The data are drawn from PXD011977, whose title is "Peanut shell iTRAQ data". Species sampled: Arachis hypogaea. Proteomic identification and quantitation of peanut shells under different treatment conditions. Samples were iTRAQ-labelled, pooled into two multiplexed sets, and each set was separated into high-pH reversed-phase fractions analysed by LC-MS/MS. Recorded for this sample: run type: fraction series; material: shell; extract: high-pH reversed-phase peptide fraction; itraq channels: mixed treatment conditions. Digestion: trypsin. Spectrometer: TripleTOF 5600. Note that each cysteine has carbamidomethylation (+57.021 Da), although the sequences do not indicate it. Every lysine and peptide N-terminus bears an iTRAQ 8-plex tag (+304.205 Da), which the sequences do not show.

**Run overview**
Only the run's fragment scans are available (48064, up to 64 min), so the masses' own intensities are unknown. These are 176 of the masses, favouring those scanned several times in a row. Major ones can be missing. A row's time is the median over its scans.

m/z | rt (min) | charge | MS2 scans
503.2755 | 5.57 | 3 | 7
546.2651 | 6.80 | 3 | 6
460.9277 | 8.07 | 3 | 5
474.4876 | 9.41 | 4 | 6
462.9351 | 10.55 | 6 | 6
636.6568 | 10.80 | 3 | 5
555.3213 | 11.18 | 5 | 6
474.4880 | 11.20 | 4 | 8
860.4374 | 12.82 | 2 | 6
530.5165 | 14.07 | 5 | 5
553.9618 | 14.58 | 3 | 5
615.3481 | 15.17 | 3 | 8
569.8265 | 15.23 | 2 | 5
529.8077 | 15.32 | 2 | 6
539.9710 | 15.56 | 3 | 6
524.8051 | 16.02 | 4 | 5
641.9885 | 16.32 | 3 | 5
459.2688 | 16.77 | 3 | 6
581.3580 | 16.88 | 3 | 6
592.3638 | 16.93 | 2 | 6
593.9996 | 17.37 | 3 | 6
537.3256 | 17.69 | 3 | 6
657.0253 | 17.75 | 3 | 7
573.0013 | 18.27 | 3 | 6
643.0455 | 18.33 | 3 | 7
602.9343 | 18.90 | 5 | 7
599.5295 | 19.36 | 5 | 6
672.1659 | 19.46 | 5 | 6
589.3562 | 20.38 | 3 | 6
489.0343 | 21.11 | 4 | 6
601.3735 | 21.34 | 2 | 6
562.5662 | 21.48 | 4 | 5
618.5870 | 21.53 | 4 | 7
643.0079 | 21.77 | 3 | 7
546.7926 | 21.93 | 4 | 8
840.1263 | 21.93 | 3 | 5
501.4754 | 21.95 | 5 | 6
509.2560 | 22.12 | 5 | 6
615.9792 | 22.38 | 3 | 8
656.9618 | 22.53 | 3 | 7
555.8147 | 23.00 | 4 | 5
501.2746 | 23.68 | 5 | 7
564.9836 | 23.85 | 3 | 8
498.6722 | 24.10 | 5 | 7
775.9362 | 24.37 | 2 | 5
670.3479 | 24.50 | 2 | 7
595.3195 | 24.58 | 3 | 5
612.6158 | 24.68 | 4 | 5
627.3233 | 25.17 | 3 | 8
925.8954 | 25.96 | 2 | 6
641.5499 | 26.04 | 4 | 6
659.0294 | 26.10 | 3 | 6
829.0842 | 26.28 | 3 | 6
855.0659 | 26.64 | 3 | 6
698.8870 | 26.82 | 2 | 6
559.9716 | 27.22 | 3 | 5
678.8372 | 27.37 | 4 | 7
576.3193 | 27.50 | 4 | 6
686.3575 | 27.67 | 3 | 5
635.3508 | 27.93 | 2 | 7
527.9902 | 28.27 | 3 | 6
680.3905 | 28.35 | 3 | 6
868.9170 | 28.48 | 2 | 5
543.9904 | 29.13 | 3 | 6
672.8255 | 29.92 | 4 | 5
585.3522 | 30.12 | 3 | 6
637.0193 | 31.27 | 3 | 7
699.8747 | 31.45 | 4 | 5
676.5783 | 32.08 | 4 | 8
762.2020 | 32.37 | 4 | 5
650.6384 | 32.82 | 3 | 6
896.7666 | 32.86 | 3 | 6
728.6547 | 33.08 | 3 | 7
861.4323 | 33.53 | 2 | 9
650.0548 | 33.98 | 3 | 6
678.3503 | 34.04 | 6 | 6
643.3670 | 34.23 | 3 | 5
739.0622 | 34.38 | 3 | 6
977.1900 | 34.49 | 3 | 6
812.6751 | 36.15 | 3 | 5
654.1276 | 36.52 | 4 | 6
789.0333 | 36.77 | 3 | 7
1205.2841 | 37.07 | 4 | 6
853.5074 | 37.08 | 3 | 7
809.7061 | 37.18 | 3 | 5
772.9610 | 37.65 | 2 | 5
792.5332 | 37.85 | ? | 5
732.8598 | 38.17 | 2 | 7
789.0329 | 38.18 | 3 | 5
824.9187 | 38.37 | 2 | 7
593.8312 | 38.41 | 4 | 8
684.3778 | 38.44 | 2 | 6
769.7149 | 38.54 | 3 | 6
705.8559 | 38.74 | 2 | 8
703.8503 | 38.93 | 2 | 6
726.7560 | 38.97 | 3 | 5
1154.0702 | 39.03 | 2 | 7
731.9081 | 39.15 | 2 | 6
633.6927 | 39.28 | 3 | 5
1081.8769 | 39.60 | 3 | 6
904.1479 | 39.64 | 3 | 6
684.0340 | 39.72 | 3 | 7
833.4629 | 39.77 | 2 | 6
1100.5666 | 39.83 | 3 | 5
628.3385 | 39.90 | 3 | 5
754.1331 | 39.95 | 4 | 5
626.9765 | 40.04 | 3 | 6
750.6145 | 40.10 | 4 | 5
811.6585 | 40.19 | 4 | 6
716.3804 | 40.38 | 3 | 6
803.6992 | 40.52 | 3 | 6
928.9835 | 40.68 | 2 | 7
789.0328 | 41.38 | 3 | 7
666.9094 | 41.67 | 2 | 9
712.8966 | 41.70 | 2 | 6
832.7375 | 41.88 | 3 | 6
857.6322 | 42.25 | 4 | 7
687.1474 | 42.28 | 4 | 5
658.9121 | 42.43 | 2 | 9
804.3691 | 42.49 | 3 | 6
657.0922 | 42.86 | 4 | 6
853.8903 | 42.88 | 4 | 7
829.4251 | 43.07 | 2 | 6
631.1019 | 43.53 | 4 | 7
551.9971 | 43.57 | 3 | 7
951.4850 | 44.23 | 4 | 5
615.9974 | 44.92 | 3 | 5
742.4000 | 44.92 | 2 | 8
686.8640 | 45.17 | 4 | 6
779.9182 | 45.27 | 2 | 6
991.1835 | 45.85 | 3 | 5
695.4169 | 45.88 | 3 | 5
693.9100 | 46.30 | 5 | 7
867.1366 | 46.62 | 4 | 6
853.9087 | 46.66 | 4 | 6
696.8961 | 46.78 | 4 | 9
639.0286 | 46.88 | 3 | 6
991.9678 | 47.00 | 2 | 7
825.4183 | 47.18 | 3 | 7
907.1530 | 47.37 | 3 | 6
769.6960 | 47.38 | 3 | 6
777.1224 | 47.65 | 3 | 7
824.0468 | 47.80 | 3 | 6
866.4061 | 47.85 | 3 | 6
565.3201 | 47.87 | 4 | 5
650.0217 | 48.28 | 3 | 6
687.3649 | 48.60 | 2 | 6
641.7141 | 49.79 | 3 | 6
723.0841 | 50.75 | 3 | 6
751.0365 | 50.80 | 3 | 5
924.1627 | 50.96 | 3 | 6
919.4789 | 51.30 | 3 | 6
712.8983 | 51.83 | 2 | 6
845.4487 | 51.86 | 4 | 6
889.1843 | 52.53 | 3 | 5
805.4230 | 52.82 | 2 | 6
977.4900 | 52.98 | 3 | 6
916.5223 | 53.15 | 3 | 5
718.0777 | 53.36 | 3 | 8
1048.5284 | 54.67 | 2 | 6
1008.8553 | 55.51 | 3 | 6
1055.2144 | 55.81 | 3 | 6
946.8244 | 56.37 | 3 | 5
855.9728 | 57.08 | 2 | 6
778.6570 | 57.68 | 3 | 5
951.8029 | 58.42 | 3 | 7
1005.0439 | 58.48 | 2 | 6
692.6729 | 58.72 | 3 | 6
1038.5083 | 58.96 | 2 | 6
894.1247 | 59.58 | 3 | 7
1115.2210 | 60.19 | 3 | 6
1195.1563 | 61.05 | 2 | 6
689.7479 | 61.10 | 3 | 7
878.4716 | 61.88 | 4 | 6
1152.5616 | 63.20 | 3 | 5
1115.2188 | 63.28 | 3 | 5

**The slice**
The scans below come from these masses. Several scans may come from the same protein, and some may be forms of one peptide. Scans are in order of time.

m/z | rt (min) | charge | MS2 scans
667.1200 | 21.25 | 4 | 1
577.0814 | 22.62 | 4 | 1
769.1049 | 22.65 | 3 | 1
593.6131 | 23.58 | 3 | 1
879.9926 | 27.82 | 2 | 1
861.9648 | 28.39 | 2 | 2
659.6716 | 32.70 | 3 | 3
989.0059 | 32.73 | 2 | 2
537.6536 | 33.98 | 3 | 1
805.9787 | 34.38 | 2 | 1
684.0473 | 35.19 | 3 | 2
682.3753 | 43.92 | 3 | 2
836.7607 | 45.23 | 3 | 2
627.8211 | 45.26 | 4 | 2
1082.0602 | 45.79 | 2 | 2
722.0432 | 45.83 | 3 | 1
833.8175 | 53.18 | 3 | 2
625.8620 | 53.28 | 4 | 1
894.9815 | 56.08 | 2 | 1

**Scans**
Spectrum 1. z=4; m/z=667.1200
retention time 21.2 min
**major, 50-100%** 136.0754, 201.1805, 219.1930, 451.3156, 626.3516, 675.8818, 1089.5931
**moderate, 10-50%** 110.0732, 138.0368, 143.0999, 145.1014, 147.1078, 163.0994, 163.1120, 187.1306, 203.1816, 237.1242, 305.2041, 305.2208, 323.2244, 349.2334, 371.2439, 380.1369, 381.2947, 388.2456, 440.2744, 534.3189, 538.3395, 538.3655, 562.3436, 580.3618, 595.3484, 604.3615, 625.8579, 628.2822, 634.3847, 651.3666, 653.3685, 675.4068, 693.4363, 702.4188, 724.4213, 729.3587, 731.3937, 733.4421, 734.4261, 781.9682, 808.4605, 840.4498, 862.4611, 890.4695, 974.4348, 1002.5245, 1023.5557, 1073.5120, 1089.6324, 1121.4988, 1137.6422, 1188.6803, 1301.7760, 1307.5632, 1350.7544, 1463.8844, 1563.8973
Proposed peptide: QIFM[Oxidation]ALINAYAACGQLEK
Assignment confidence: outside chance
Protein: PROP1-like PPR domain-containing protein (Ahy_A05g022323, A0A445D0E2), if the peptide is right
Fragment annotation: imm(Y) (136.08), y1 (451.32), y2-H2O (562.34), y2 (580.36), b3-H2O (675.41), b3 (693.44), b4 (840.45), b7 (1137.64)

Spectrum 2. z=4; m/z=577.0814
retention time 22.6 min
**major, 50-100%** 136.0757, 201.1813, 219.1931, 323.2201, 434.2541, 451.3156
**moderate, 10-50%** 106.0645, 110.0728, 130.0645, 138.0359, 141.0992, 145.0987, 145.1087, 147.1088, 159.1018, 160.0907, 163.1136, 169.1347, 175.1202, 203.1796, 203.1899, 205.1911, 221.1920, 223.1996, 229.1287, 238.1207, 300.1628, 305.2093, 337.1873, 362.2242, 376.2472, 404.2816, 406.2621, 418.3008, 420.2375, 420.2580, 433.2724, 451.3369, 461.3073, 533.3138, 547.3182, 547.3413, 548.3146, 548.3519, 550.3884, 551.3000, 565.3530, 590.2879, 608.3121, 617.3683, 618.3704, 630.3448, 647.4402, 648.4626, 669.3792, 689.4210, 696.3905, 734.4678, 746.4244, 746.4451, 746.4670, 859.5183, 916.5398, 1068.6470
Proposed peptide: ELAAGIGTPVGTAESPVK
Assignment confidence: secure
Protein: Choline kinase N-terminal domain-containing protein (Ahy_B10g106229, A0A444XA59)
Fragment annotation: a1 (406.26), b1 (434.25), y1 (451.32), b2 (547.34), y2 (550.39), b3 (618.37), y3 (647.44), b4 (689.42), y4 (734.47), b5 (746.45), b6 (859.52), b7 (916.54)

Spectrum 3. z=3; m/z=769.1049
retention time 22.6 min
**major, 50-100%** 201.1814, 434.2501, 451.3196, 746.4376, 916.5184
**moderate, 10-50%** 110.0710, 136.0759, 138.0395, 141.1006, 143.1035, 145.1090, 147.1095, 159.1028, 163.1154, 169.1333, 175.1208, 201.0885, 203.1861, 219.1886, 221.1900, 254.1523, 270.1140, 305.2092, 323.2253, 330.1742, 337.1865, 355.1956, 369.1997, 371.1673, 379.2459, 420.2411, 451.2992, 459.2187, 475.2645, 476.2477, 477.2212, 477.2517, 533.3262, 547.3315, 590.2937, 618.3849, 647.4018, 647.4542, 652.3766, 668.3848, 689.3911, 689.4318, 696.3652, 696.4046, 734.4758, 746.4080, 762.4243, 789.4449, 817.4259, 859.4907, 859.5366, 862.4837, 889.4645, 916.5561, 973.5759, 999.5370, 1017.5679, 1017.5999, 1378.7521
Same neutral mass as scan 2, at another charge and at about the same time. The peaks in common include that scan's b1, b2, b3, b5, b7, y1 and y4.
Proposed peptide: ELAAGIGTPVGTAESPVK
Assignment confidence: probable
Protein: Choline kinase N-terminal domain-containing protein (Ahy_B10g106229, A0A444XA59)
Fragment annotation: internal-PVG (254.15), b1 (434.25), y1 (451.32), b2 (547.33), b3 (618.38), y4 (734.48), b5 (746.44), b7 (916.56), b8 (1017.60)

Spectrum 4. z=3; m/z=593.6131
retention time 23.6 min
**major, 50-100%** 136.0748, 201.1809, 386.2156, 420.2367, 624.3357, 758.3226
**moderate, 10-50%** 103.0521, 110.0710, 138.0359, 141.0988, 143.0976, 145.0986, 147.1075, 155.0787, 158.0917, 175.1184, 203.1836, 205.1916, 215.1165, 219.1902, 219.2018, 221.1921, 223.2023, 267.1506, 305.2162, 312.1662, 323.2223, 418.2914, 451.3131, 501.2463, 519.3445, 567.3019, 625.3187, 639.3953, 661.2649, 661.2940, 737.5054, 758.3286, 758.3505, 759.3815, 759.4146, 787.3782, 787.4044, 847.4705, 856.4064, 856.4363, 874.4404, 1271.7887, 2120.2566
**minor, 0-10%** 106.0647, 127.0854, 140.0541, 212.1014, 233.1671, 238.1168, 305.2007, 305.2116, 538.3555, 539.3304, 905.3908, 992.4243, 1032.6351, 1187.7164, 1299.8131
Proposed peptide: DFGYSFPCDGPGR
Assignment confidence: probable
Protein: photosystem I (Ahy_A08g038877, A0A445BUL7)
Fragment annotation: imm(Y) (136.07), y1-NH3 (158.09), y1 (175.12), internal-GPG (212.10), y2-NH3 (215.12), tag ion (305.21), y3-NH3 (312.17), y4 (386.22), b1 (420.24), y5 (501.25), b2 (567.30), b3 (624.34), y6 (661.26), y7 (758.32), b4 (787.40), b5-H2O (856.41), b5 (874.44), y8 (905.39), y9 (992.42)

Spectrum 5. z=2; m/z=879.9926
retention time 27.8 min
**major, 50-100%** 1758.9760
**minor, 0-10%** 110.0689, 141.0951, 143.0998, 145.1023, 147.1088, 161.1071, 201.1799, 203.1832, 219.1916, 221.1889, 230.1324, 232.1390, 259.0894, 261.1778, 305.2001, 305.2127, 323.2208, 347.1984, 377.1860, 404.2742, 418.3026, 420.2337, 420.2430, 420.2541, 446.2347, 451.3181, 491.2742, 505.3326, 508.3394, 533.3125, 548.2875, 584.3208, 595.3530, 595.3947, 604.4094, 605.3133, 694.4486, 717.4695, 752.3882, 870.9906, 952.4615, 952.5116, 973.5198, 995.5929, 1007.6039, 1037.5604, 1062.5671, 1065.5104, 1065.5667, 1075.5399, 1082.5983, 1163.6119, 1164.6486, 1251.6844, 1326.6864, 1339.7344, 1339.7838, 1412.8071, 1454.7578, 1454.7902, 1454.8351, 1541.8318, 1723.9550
Proposed peptide: DAGGFEALVSGK
Assignment confidence: secure
Protein: Plastid lipid-associated protein/fibrillin conserved domain-containing protein (Ahy_A09g045640, A0A445BMV2)
Fragment annotation: tag ion (305.21), b1 (420.24), y1 (451.32), b2 (491.27), y2 (508.34), b3 (548.29), b4 (605.31), y4 (694.45), b5 (752.39), precursor-H2O++ (870.99), b7 (952.46), y7 (1007.60), a8 (1037.56), b8 (1065.57), y10-NH3 (1251.68), y11 (1339.73), precursor (1758.98)

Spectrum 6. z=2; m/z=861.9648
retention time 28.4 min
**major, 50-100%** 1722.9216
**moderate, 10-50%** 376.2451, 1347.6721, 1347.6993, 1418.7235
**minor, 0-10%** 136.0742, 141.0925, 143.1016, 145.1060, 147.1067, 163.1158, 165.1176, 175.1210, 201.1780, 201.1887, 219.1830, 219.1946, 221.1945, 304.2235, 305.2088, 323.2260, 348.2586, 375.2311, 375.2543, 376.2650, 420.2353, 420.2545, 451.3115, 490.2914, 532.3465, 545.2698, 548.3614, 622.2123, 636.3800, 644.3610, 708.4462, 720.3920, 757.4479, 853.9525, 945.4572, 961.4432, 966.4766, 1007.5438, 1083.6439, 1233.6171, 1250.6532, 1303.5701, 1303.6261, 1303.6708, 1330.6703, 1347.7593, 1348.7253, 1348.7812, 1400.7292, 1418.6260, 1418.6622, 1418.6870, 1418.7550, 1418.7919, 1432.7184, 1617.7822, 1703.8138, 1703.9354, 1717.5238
Proposed peptide: APNESYLEQIVR
Assignment confidence: secure
Protein: Acetolactate synthase (Ahy_A10g051061, A0A445BBD5)
Fragment annotation: imm(Y) (136.07), y1 (175.12), tag ion (305.21), a1 (348.26), b1 (376.25), y5 (644.36), y6 (757.45), b6 (966.48), y8 (1007.54), y10-NH3 (1233.62), y10 (1250.65), y11-NH3 (1330.67), y11 (1347.70), b10-NH3 (1432.72), precursor (1722.92)

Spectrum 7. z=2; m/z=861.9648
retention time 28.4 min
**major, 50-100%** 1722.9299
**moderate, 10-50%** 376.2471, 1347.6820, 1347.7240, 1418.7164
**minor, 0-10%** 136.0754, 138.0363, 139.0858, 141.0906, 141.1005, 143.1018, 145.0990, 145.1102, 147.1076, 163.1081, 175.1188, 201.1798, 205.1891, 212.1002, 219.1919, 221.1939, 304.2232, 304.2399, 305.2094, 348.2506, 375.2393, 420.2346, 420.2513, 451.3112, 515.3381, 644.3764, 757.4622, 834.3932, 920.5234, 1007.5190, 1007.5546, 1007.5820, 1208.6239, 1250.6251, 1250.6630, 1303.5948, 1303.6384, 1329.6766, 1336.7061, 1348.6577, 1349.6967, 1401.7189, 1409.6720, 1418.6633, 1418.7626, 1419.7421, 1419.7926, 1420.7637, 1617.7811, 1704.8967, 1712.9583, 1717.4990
Same precursor as scan 6 and at about the same time. The peaks in common include scan 6's b1, y1, y5, y6, y8 and y11.
Proposed peptide: APNESYLEQIVR
Assignment confidence: secure
Protein: Acetolactate synthase (Ahy_A10g051061, A0A445BBD5)
Fragment annotation: imm(Y) (136.08), y1 (175.12), a1 (348.25), b1 (376.25), y4 (515.34), y5 (644.38), y6 (757.46), y7 (920.52), y8 (1007.55), b8 (1208.62), y10 (1250.63), y11-H2O (1329.68), y11 (1347.68), precursor (1722.93)

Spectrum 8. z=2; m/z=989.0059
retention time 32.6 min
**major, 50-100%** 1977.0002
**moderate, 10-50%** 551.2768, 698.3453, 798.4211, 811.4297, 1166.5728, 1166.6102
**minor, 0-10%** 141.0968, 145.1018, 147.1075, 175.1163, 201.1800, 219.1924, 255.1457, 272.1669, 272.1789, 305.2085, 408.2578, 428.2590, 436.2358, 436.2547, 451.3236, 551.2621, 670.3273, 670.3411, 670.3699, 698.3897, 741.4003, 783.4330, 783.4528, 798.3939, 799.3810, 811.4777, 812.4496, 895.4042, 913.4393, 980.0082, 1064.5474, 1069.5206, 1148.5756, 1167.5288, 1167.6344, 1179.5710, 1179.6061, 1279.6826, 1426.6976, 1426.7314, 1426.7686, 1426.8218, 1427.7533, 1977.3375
Proposed peptide: MDFIPGVDGPSEGVPR
Assignment confidence: secure
Protein: UDP-glucuronate decarboxylase (Ahy_A03g016988, A0A445E4X9)
Fragment annotation: y1 (175.12), y2-NH3 (255.15), y2 (272.17), a1 (408.26), y4 (428.26), b1 (436.25), b2 (551.28), a3 (670.34), b3 (698.35), y7 (741.40), a4 (783.43), y8 (798.42), b4 (811.43), y9 (913.44), precursor-H2O++ (980.01), y11 (1069.52), y12-H2O (1148.58), y12 (1166.57), b8 (1179.61), y13 (1279.68), y14 (1426.73), precursor (1977.00)

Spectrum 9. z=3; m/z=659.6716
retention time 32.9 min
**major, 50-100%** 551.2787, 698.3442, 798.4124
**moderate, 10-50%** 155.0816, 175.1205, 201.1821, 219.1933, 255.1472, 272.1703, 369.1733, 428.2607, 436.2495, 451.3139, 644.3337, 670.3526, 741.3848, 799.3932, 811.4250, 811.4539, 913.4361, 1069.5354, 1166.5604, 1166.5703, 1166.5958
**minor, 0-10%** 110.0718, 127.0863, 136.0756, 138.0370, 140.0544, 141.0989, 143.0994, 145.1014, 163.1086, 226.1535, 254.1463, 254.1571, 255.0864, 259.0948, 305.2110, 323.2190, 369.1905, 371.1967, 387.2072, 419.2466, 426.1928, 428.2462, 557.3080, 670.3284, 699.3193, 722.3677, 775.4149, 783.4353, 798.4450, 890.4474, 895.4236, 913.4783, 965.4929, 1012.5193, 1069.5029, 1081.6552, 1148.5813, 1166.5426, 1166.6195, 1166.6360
The same neutral mass as scan 8, in a different charge state and at about the same time. Shared peaks include scan 8's y1, y2, y4, y7, y8, y9, y11 and y12.
Proposed peptide: MDFIPGVDGPSEGVPR
Assignment confidence: secure
Protein: UDP-glucuronate decarboxylase (Ahy_A03g016988, A0A445E4X9)
Fragment annotation: internal-PG-CO (127.09), internal-PG (155.08), y1 (175.12), y2-NH3 (255.15), y2 (272.17), tag ion (305.21), internal-PGVD (369.17), y7++ (371.20), y4 (428.26), b1 (436.25), b2 (551.28), y5 (557.31), y6 (644.33), a3 (670.35), b3 (698.34), y7 (741.38), a4 (783.44), y8 (798.41), b4 (811.43), y9-H2O (895.42), y9 (913.44), b6 (965.49), y10 (1012.52), y11 (1069.54), y12-H2O (1148.58), y12 (1166.57)

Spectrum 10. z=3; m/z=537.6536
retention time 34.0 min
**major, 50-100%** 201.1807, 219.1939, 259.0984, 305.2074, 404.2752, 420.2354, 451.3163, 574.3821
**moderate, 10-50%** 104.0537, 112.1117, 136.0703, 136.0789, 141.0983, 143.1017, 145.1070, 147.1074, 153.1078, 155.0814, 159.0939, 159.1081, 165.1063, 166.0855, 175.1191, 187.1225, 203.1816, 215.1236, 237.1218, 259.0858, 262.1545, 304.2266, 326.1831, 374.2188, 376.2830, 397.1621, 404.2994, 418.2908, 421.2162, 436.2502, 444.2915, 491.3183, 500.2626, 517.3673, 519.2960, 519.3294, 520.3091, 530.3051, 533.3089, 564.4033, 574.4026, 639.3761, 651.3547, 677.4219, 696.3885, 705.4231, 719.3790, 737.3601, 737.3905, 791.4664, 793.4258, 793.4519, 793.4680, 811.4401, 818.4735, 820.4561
Proposed peptide: VIGMIPGMGK
Assignment confidence: secure
Protein: signal-recognition-particle GTPase (Ahy_A06g028200, A0A445CQI5)
Fragment annotation: imm(M) (104.05), a1 (376.28), b1 (404.28), y1 (451.32), y2-NH3 (491.32), b2 (517.37), y7++ (519.30), b3 (574.38), y3 (639.38), y4 (696.39), b4 (705.42), y5 (793.45)

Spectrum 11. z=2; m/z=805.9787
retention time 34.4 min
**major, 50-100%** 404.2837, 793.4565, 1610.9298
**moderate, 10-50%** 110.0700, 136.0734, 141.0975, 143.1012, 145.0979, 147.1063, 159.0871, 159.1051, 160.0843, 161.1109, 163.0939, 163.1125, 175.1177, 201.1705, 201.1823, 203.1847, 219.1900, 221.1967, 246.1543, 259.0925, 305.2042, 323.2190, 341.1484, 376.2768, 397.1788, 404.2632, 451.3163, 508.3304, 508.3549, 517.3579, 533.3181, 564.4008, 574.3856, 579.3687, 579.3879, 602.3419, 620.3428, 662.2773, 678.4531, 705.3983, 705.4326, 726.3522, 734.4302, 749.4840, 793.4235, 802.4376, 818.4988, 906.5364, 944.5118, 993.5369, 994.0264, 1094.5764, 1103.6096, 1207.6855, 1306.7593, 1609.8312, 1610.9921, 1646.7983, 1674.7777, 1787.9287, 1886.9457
The same neutral mass as scan 10, at another charge and at about the same time. The peaks in common include scan 10's b1, b2, b3, b4, y1 and y5.
Proposed peptide: VIGMIPGMGK
Assignment confidence: secure
Protein: signal-recognition-particle GTPase (Ahy_A06g028200, A0A445CQI5)
Fragment annotation: b1 (404.28), y1 (451.32), y2 (508.33), b2 (517.36), b3 (574.39), b4 (705.43), y5 (793.46), b5 (818.50), y6 (906.54), b8 (1103.61), y9 (1207.69)

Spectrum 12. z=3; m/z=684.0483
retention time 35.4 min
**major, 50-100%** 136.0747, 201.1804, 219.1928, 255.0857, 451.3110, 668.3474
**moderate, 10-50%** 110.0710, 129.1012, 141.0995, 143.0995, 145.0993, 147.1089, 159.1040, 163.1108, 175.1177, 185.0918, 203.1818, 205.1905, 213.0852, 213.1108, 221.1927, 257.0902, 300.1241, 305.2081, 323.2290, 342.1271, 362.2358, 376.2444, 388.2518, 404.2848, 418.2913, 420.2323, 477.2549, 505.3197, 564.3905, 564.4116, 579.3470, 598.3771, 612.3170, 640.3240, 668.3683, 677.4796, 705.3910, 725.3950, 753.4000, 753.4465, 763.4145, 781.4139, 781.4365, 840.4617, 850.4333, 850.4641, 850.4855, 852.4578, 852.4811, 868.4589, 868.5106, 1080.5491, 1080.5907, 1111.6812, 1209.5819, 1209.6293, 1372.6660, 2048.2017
Proposed peptide: TFDLSPDEYILK via the M+1 peak
Assignment confidence: secure
Protein: Aspartic proteinase (Ahy_A01g000771, A0A445EL42)
Fragment annotation: imm(Y) (136.07), tag ion (305.21), internal-PDE (342.13), y1 (451.31), y2 (564.41), b3 (668.35), y3 (677.48), b4-H2O (763.41), b4 (781.44), b5-H2O (850.46), b5 (868.46), b7 (1080.55), b8 (1209.58), b9 (1372.67)

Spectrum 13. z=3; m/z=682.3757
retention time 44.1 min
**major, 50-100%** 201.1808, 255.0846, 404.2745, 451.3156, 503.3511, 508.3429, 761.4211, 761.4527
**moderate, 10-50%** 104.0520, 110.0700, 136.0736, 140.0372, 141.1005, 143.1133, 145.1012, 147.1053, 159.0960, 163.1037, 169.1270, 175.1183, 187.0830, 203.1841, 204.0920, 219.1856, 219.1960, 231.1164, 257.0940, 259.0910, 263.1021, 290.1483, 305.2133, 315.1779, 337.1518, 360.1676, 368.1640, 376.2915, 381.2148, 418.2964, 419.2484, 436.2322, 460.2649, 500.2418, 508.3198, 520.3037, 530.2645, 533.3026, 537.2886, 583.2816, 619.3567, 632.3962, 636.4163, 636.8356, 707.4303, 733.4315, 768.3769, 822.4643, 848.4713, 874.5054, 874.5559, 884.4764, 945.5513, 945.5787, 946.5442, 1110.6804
Proposed peptide: VVEELAMFDAQGK
Assignment confidence: secure
Protein: BRCT domain-containing protein (Ahy_B04g072925, A0A444ZP63)
Fragment annotation: imm(M) (104.05), tag ion (305.21), a1 (376.29), b1 (404.27), y1 (451.32), b2 (503.35), y2 (508.34), y3-NH3 (619.36), b3 (632.40), y4 (707.43), a4 (733.43), b4 (761.42), y5 (822.46), b5 (874.51), b6 (945.55)

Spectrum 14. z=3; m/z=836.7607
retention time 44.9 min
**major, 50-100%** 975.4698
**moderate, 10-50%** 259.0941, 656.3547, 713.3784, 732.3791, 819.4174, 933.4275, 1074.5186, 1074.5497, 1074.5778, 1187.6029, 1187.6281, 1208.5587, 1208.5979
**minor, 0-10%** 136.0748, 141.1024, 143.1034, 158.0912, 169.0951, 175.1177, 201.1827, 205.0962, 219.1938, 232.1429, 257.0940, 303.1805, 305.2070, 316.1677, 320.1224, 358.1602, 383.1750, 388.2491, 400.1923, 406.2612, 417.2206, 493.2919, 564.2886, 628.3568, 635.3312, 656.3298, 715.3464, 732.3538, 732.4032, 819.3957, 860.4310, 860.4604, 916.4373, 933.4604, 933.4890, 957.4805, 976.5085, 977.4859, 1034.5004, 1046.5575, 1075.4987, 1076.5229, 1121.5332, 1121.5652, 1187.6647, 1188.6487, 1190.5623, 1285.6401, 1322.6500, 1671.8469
Proposed peptide: TSYGFDVLLSSTNSPAFNAGR
Assignment confidence: secure
Protein: photosystem I (Ahy_A08g038877, A0A445BUL7)
Fragment annotation: imm(Y) (136.07), y1-NH3 (158.09), y1 (175.12), internal-GF (205.10), y2 (232.14), y3 (303.18), internal-PAF (316.17), internal-GFD (320.12), y4-NH3 (400.19), b1 (406.26), y4 (417.22), b2 (493.29), y5 (564.29), a3 (628.36), y6 (635.33), b3 (656.35), b4 (713.38), y7-NH3 (715.35), y7 (732.38), y8 (819.42), b5 (860.43), y9-NH3 (916.44), y9 (933.46), b6 (975.47), y10 (1034.50), b7 (1074.55), y11 (1121.53), b8 (1187.63), y12-H2O (1190.56), y12 (1208.56), b13-H2O (1671.85)

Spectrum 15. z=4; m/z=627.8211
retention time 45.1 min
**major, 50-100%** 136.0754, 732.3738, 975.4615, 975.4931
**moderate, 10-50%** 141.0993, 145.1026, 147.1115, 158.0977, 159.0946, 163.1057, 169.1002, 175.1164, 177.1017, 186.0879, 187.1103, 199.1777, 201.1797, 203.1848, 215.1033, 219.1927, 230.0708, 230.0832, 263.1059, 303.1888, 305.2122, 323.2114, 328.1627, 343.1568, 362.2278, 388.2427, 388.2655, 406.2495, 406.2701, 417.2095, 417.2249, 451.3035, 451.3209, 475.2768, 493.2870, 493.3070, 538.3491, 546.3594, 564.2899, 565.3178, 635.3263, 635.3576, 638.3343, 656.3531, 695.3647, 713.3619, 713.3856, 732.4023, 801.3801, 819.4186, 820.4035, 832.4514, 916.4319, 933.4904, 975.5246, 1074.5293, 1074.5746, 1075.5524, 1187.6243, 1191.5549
The same neutral mass as scan 14, in a different charge state and at about the same time. Shared peaks include scan 14's b7, b8, y1, y4, y5, y6, y7 and y8.
Proposed peptide: TSYGFDVLLSSTNSPAFNAGR
Assignment confidence: secure
Protein: photosystem I (Ahy_A08g038877, A0A445BUL7)
Fragment annotation: imm(Y) (136.08), y1 (175.12), internal-NA (186.09), internal-DV (215.10), tag ion (305.21), y4 (417.22), b2-H2O (475.28), b2 (493.29), y5 (564.29), y6 (635.33), b3-H2O (638.33), b3 (656.35), b4-H2O (695.36), b4 (713.39), y7 (732.37), y8 (819.42), y9-NH3 (916.43), b6 (975.46), b7 (1074.53), b8 (1187.62), y12-NH3 (1191.55)

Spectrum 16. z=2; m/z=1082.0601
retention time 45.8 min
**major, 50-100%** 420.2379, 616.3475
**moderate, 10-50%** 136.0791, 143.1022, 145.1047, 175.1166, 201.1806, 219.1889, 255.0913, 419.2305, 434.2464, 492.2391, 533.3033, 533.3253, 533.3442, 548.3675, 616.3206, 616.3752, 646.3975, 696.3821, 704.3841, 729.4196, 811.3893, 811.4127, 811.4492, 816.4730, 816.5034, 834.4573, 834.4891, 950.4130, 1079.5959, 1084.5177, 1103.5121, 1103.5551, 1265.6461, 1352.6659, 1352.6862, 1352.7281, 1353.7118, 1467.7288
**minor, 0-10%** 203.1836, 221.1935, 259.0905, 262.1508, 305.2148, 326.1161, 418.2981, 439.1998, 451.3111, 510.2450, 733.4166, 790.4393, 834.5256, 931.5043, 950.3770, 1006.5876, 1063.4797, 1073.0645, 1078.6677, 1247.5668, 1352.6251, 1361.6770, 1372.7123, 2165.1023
Proposed peptide: DIYDSGEYLVLVTTDR
Assignment confidence: secure
Protein: Phosphoribosylaminoimidazole-succinocarboxamide synthase, chloroplastic (Ahy_B01g055939, A0A445AXK9)
Fragment annotation: y1 (175.12), b1 (420.24), y4 (492.24), b2 (533.33), b3 (696.38), y6 (704.38), b4 (811.41), precursor-H2O++ (1073.06), y9 (1079.60), b7 (1084.52), b8 (1247.57), y12 (1352.69), y13 (1467.73)

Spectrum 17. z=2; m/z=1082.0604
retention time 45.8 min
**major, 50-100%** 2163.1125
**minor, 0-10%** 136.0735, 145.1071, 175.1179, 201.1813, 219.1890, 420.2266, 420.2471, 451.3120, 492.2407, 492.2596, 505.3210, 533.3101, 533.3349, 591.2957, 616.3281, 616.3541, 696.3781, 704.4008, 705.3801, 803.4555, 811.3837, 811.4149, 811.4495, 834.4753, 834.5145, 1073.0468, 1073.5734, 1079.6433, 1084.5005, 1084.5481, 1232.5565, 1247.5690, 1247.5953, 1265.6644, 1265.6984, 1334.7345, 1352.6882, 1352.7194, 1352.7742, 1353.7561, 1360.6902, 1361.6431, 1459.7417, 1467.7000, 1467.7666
The same precursor as scan 16 and at about the same time. Recurring here: scan 16's b1, b3, b4, b7, b8, y1, y4 and y6.
Proposed peptide: DIYDSGEYLVLVTTDR
Assignment confidence: secure
Protein: Phosphoribosylaminoimidazole-succinocarboxamide synthase, chloroplastic (Ahy_B01g055939, A0A445AXK9)
Fragment annotation: imm(Y) (136.07), y1 (175.12), b1 (420.25), y4 (492.24), a2 (505.32), b3 (696.38), y6 (704.40), y7 (803.46), b4 (811.41), precursor-H2O++ (1073.05), b7 (1084.50), b8 (1247.57), y11 (1265.66), y12 (1352.72), b10 (1459.74), precursor (2163.11)

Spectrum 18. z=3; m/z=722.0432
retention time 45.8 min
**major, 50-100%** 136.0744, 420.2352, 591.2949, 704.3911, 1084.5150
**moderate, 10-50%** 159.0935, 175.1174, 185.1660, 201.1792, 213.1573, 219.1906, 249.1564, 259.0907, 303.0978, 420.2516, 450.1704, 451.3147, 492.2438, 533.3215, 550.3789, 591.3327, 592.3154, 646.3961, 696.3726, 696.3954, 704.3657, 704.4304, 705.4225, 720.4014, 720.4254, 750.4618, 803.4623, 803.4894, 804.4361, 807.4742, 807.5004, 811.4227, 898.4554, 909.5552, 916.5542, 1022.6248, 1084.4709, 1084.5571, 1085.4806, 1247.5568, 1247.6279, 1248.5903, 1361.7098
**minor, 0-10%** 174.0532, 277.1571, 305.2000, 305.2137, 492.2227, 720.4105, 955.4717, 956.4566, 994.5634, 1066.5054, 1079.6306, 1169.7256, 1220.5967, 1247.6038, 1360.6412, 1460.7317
Proposed peptide: DIYDSGEYLVLVTTDR via the M+1 peak
Assignment confidence: secure
Protein: Phosphoribosylaminoimidazole-succinocarboxamide synthase, chloroplastic (Ahy_B01g055939, A0A445AXK9)
Fragment annotation: imm(Y) (136.07), y1 (175.12), internal-IY (277.16), tag ion (305.21), b1 (420.24), y4 (492.24), b2 (533.32), b3 (696.40), y6 (704.39), y7 (803.46), b4 (811.42), b5 (898.46), y8 (916.55), b6 (955.47), b7-H2O (1066.51), y9 (1079.63), b7 (1084.52), b8 (1247.56), b9 (1360.64)

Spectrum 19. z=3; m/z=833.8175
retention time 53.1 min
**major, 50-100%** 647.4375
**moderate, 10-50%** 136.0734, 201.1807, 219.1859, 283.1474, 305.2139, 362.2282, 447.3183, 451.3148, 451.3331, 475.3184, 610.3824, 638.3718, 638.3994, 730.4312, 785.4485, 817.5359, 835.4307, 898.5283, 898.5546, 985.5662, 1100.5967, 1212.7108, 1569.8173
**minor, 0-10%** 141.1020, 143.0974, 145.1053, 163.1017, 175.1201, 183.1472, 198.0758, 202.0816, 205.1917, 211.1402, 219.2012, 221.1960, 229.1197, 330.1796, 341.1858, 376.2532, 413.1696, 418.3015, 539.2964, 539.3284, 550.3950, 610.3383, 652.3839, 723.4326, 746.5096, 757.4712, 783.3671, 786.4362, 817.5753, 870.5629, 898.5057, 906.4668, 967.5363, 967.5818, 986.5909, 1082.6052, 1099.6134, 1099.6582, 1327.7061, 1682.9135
Proposed peptide: GLYFLSNLDQNIAVPVK
Assignment confidence: secure
Protein: Omega-hydroxypalmitate O-feruloyl transferase (Ahy_B08g089022, A0A444XWG1)
Fragment annotation: imm(Y) (136.07), internal-SN (202.08), internal-LD (229.12), tag ion (305.21), b1 (362.23), a2 (447.32), y1 (451.31), b2 (475.32), y2 (550.40), a3 (610.38), b3 (638.37), y3 (647.44), y4 (746.51), b4 (785.45), y5 (817.54), b5 (898.53), b6-H2O (967.54), b6 (985.57), b7 (1099.61), b8 (1212.71), b9 (1327.71), b11 (1569.82), b12 (1682.91)

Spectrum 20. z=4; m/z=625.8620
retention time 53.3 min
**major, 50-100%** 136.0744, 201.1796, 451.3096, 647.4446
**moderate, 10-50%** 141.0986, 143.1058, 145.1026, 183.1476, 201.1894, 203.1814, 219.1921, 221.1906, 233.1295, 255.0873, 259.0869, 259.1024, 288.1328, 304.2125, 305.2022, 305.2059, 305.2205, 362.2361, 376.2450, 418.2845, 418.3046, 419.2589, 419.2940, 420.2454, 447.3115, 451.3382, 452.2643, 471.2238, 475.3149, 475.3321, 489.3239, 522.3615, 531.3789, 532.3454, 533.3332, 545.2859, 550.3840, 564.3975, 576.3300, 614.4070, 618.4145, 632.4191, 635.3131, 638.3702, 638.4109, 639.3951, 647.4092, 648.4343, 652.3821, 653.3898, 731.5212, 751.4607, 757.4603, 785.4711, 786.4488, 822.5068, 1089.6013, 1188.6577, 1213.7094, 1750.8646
Proposed peptide: GLYFLSN[Deamidated]LDQNIAVPVK
Assignment confidence: outside chance
Also possible: GLYFLSNLDQN[Deamidated]IAVPVK [outside chance]; GLYFLSNLDQNIAVPVK via the M+1 peak [outside chance]; ALEKAVGDM[Oxidation]LPNSVK [outside chance]
Protein: Omega-hydroxypalmitate O-feruloyl transferase (Ahy_B08g089022, A0A444XWG1), if the peptide is right
Fragment annotation under the best match: imm(Y) (136.07), b1 (362.24), y1 (451.31), b2 (475.31), y2 (550.38), b3 (638.37), y3 (647.44)

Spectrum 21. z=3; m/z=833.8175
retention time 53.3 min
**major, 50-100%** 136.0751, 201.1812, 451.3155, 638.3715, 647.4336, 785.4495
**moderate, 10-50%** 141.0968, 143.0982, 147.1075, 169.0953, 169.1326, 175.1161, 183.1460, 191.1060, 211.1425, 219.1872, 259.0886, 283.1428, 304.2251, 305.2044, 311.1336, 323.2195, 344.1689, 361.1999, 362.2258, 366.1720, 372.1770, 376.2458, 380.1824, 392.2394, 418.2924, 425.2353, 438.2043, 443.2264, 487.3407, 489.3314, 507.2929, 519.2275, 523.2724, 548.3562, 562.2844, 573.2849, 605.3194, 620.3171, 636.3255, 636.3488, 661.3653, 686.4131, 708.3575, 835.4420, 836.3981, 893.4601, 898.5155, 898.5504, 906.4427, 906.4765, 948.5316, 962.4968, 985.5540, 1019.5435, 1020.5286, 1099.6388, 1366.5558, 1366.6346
Same precursor as scan 19 and at about the same time. Recurring here: scan 19's b1, b3, b4, b6, y1 and y3.
Proposed peptide: GLYFLSNLDQNIAVPVK
Assignment confidence: probable
Protein: Omega-hydroxypalmitate O-feruloyl transferase (Ahy_B08g089022, A0A444XWG1)
Fragment annotation: imm(Y) (136.08), b1 (362.23), y1 (451.32), b3 (638.37), y3 (647.43), b4 (785.45), b5 (898.55), b6 (985.55)

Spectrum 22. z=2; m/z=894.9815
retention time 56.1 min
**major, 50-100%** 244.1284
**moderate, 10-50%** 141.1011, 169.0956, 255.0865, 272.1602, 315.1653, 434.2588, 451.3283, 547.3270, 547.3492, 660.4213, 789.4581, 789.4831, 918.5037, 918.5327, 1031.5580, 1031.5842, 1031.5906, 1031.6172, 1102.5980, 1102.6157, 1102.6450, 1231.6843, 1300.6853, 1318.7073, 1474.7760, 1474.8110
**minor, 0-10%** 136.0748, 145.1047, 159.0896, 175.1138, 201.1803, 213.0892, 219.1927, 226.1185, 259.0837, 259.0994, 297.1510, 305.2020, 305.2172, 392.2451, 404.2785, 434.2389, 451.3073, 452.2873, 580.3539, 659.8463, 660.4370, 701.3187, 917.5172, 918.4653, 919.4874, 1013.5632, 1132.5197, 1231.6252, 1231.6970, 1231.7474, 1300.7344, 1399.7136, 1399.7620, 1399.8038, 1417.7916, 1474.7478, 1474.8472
Proposed peptide: ELLEELAESVGAPAG
Assignment confidence: secure
Protein: Prokaryotic-type class I peptide chain release factors domain-containing protein (Ahy_B06g080516, A0A444YIB1)
Fragment annotation: y3-H2O (226.12), y3 (244.13), y4 (315.17), b1 (434.26), b2 (547.35), b3 (660.42), b4 (789.46), b5 (918.50), b6-H2O (1013.56), b6 (1031.59), b7 (1102.62), b8 (1231.68), b9-H2O (1300.69), b9 (1318.71), b10-H2O (1399.76), b10 (1417.79), b11 (1474.81)

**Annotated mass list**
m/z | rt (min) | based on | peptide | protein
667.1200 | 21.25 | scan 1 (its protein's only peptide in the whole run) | QIFM[Oxidation]ALINAYAACGQLEK (only a guess) | PROP1-like PPR domain-containing protein (A0A445D0E2), if the peptide is right (rests on one peptide)
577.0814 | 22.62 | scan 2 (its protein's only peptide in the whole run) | ELAAGIGTPVGTAESPVK | Choline kinase N-terminal domain-containing protein (A0A444XA59) (rests on one peptide)
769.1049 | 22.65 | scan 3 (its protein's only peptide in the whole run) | ELAAGIGTPVGTAESPVK | Choline kinase N-terminal domain-containing protein (A0A444XA59) (rests on one peptide)
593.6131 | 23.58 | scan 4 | DFGYSFPCDGPGR | photosystem I (A0A445BUL7)
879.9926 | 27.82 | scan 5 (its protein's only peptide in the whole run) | DAGGFEALVSGK | Plastid lipid-associated protein/fibrillin conserved domain-containing protein (A0A445BMV2) (rests on one peptide)
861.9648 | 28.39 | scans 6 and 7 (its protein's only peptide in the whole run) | APNESYLEQIVR | Acetolactate synthase (A0A445BBD5) (rests on one peptide)
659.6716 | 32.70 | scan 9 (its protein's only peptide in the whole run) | MDFIPGVDGPSEGVPR | UDP-glucuronate decarboxylase (A0A445E4X9) (rests on one peptide)
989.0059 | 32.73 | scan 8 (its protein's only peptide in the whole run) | MDFIPGVDGPSEGVPR | UDP-glucuronate decarboxylase (A0A445E4X9) (rests on one peptide)
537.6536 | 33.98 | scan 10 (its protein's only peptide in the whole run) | VIGMIPGMGK | signal-recognition-particle GTPase (A0A445CQI5) (rests on one peptide)
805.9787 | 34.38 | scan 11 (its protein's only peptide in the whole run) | VIGMIPGMGK | signal-recognition-particle GTPase (A0A445CQI5) (rests on one peptide)
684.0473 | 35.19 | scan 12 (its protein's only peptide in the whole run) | TFDLSPDEYILK via the M+1 peak | Aspartic proteinase (A0A445EL42) (rests on one peptide)
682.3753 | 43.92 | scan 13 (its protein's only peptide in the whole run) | VVEELAMFDAQGK | BRCT domain-containing protein (A0A444ZP63) (rests on one peptide)
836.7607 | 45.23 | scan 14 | TSYGFDVLLSSTNSPAFNAGR | photosystem I (A0A445BUL7)
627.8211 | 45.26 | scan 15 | TSYGFDVLLSSTNSPAFNAGR | photosystem I (A0A445BUL7)
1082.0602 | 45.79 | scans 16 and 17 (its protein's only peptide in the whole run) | DIYDSGEYLVLVTTDR | Phosphoribosylaminoimidazole-succinocarboxamide synthase, chloroplastic (A0A445AXK9) (rests on one peptide)
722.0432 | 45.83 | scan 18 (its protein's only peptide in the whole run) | DIYDSGEYLVLVTTDR via the M+1 peak | Phosphoribosylaminoimidazole-succinocarboxamide synthase, chloroplastic (A0A445AXK9) (rests on one peptide)
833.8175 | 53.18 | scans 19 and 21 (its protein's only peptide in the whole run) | GLYFLSNLDQNIAVPVK | Omega-hydroxypalmitate O-feruloyl transferase (A0A444XWG1) (rests on one peptide)
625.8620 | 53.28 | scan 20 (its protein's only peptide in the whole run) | GLYFLSN[Deamidated]LDQNIAVPVK (only a guess) | Omega-hydroxypalmitate O-feruloyl transferase (A0A444XWG1), if the peptide is right (rests on one peptide)
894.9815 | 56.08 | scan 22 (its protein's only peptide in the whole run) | ELLEELAESVGAPAG | Prokaryotic-type class I peptide chain release factors domain-containing protein (A0A444YIB1) (rests on one peptide)

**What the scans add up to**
- Scans 4, 14 and 15: 2 peptides of photosystem I (Ahy_A08g038877, A0A445BUL7). These scans cover residues 612-632 and 694-706 of its 767 residues.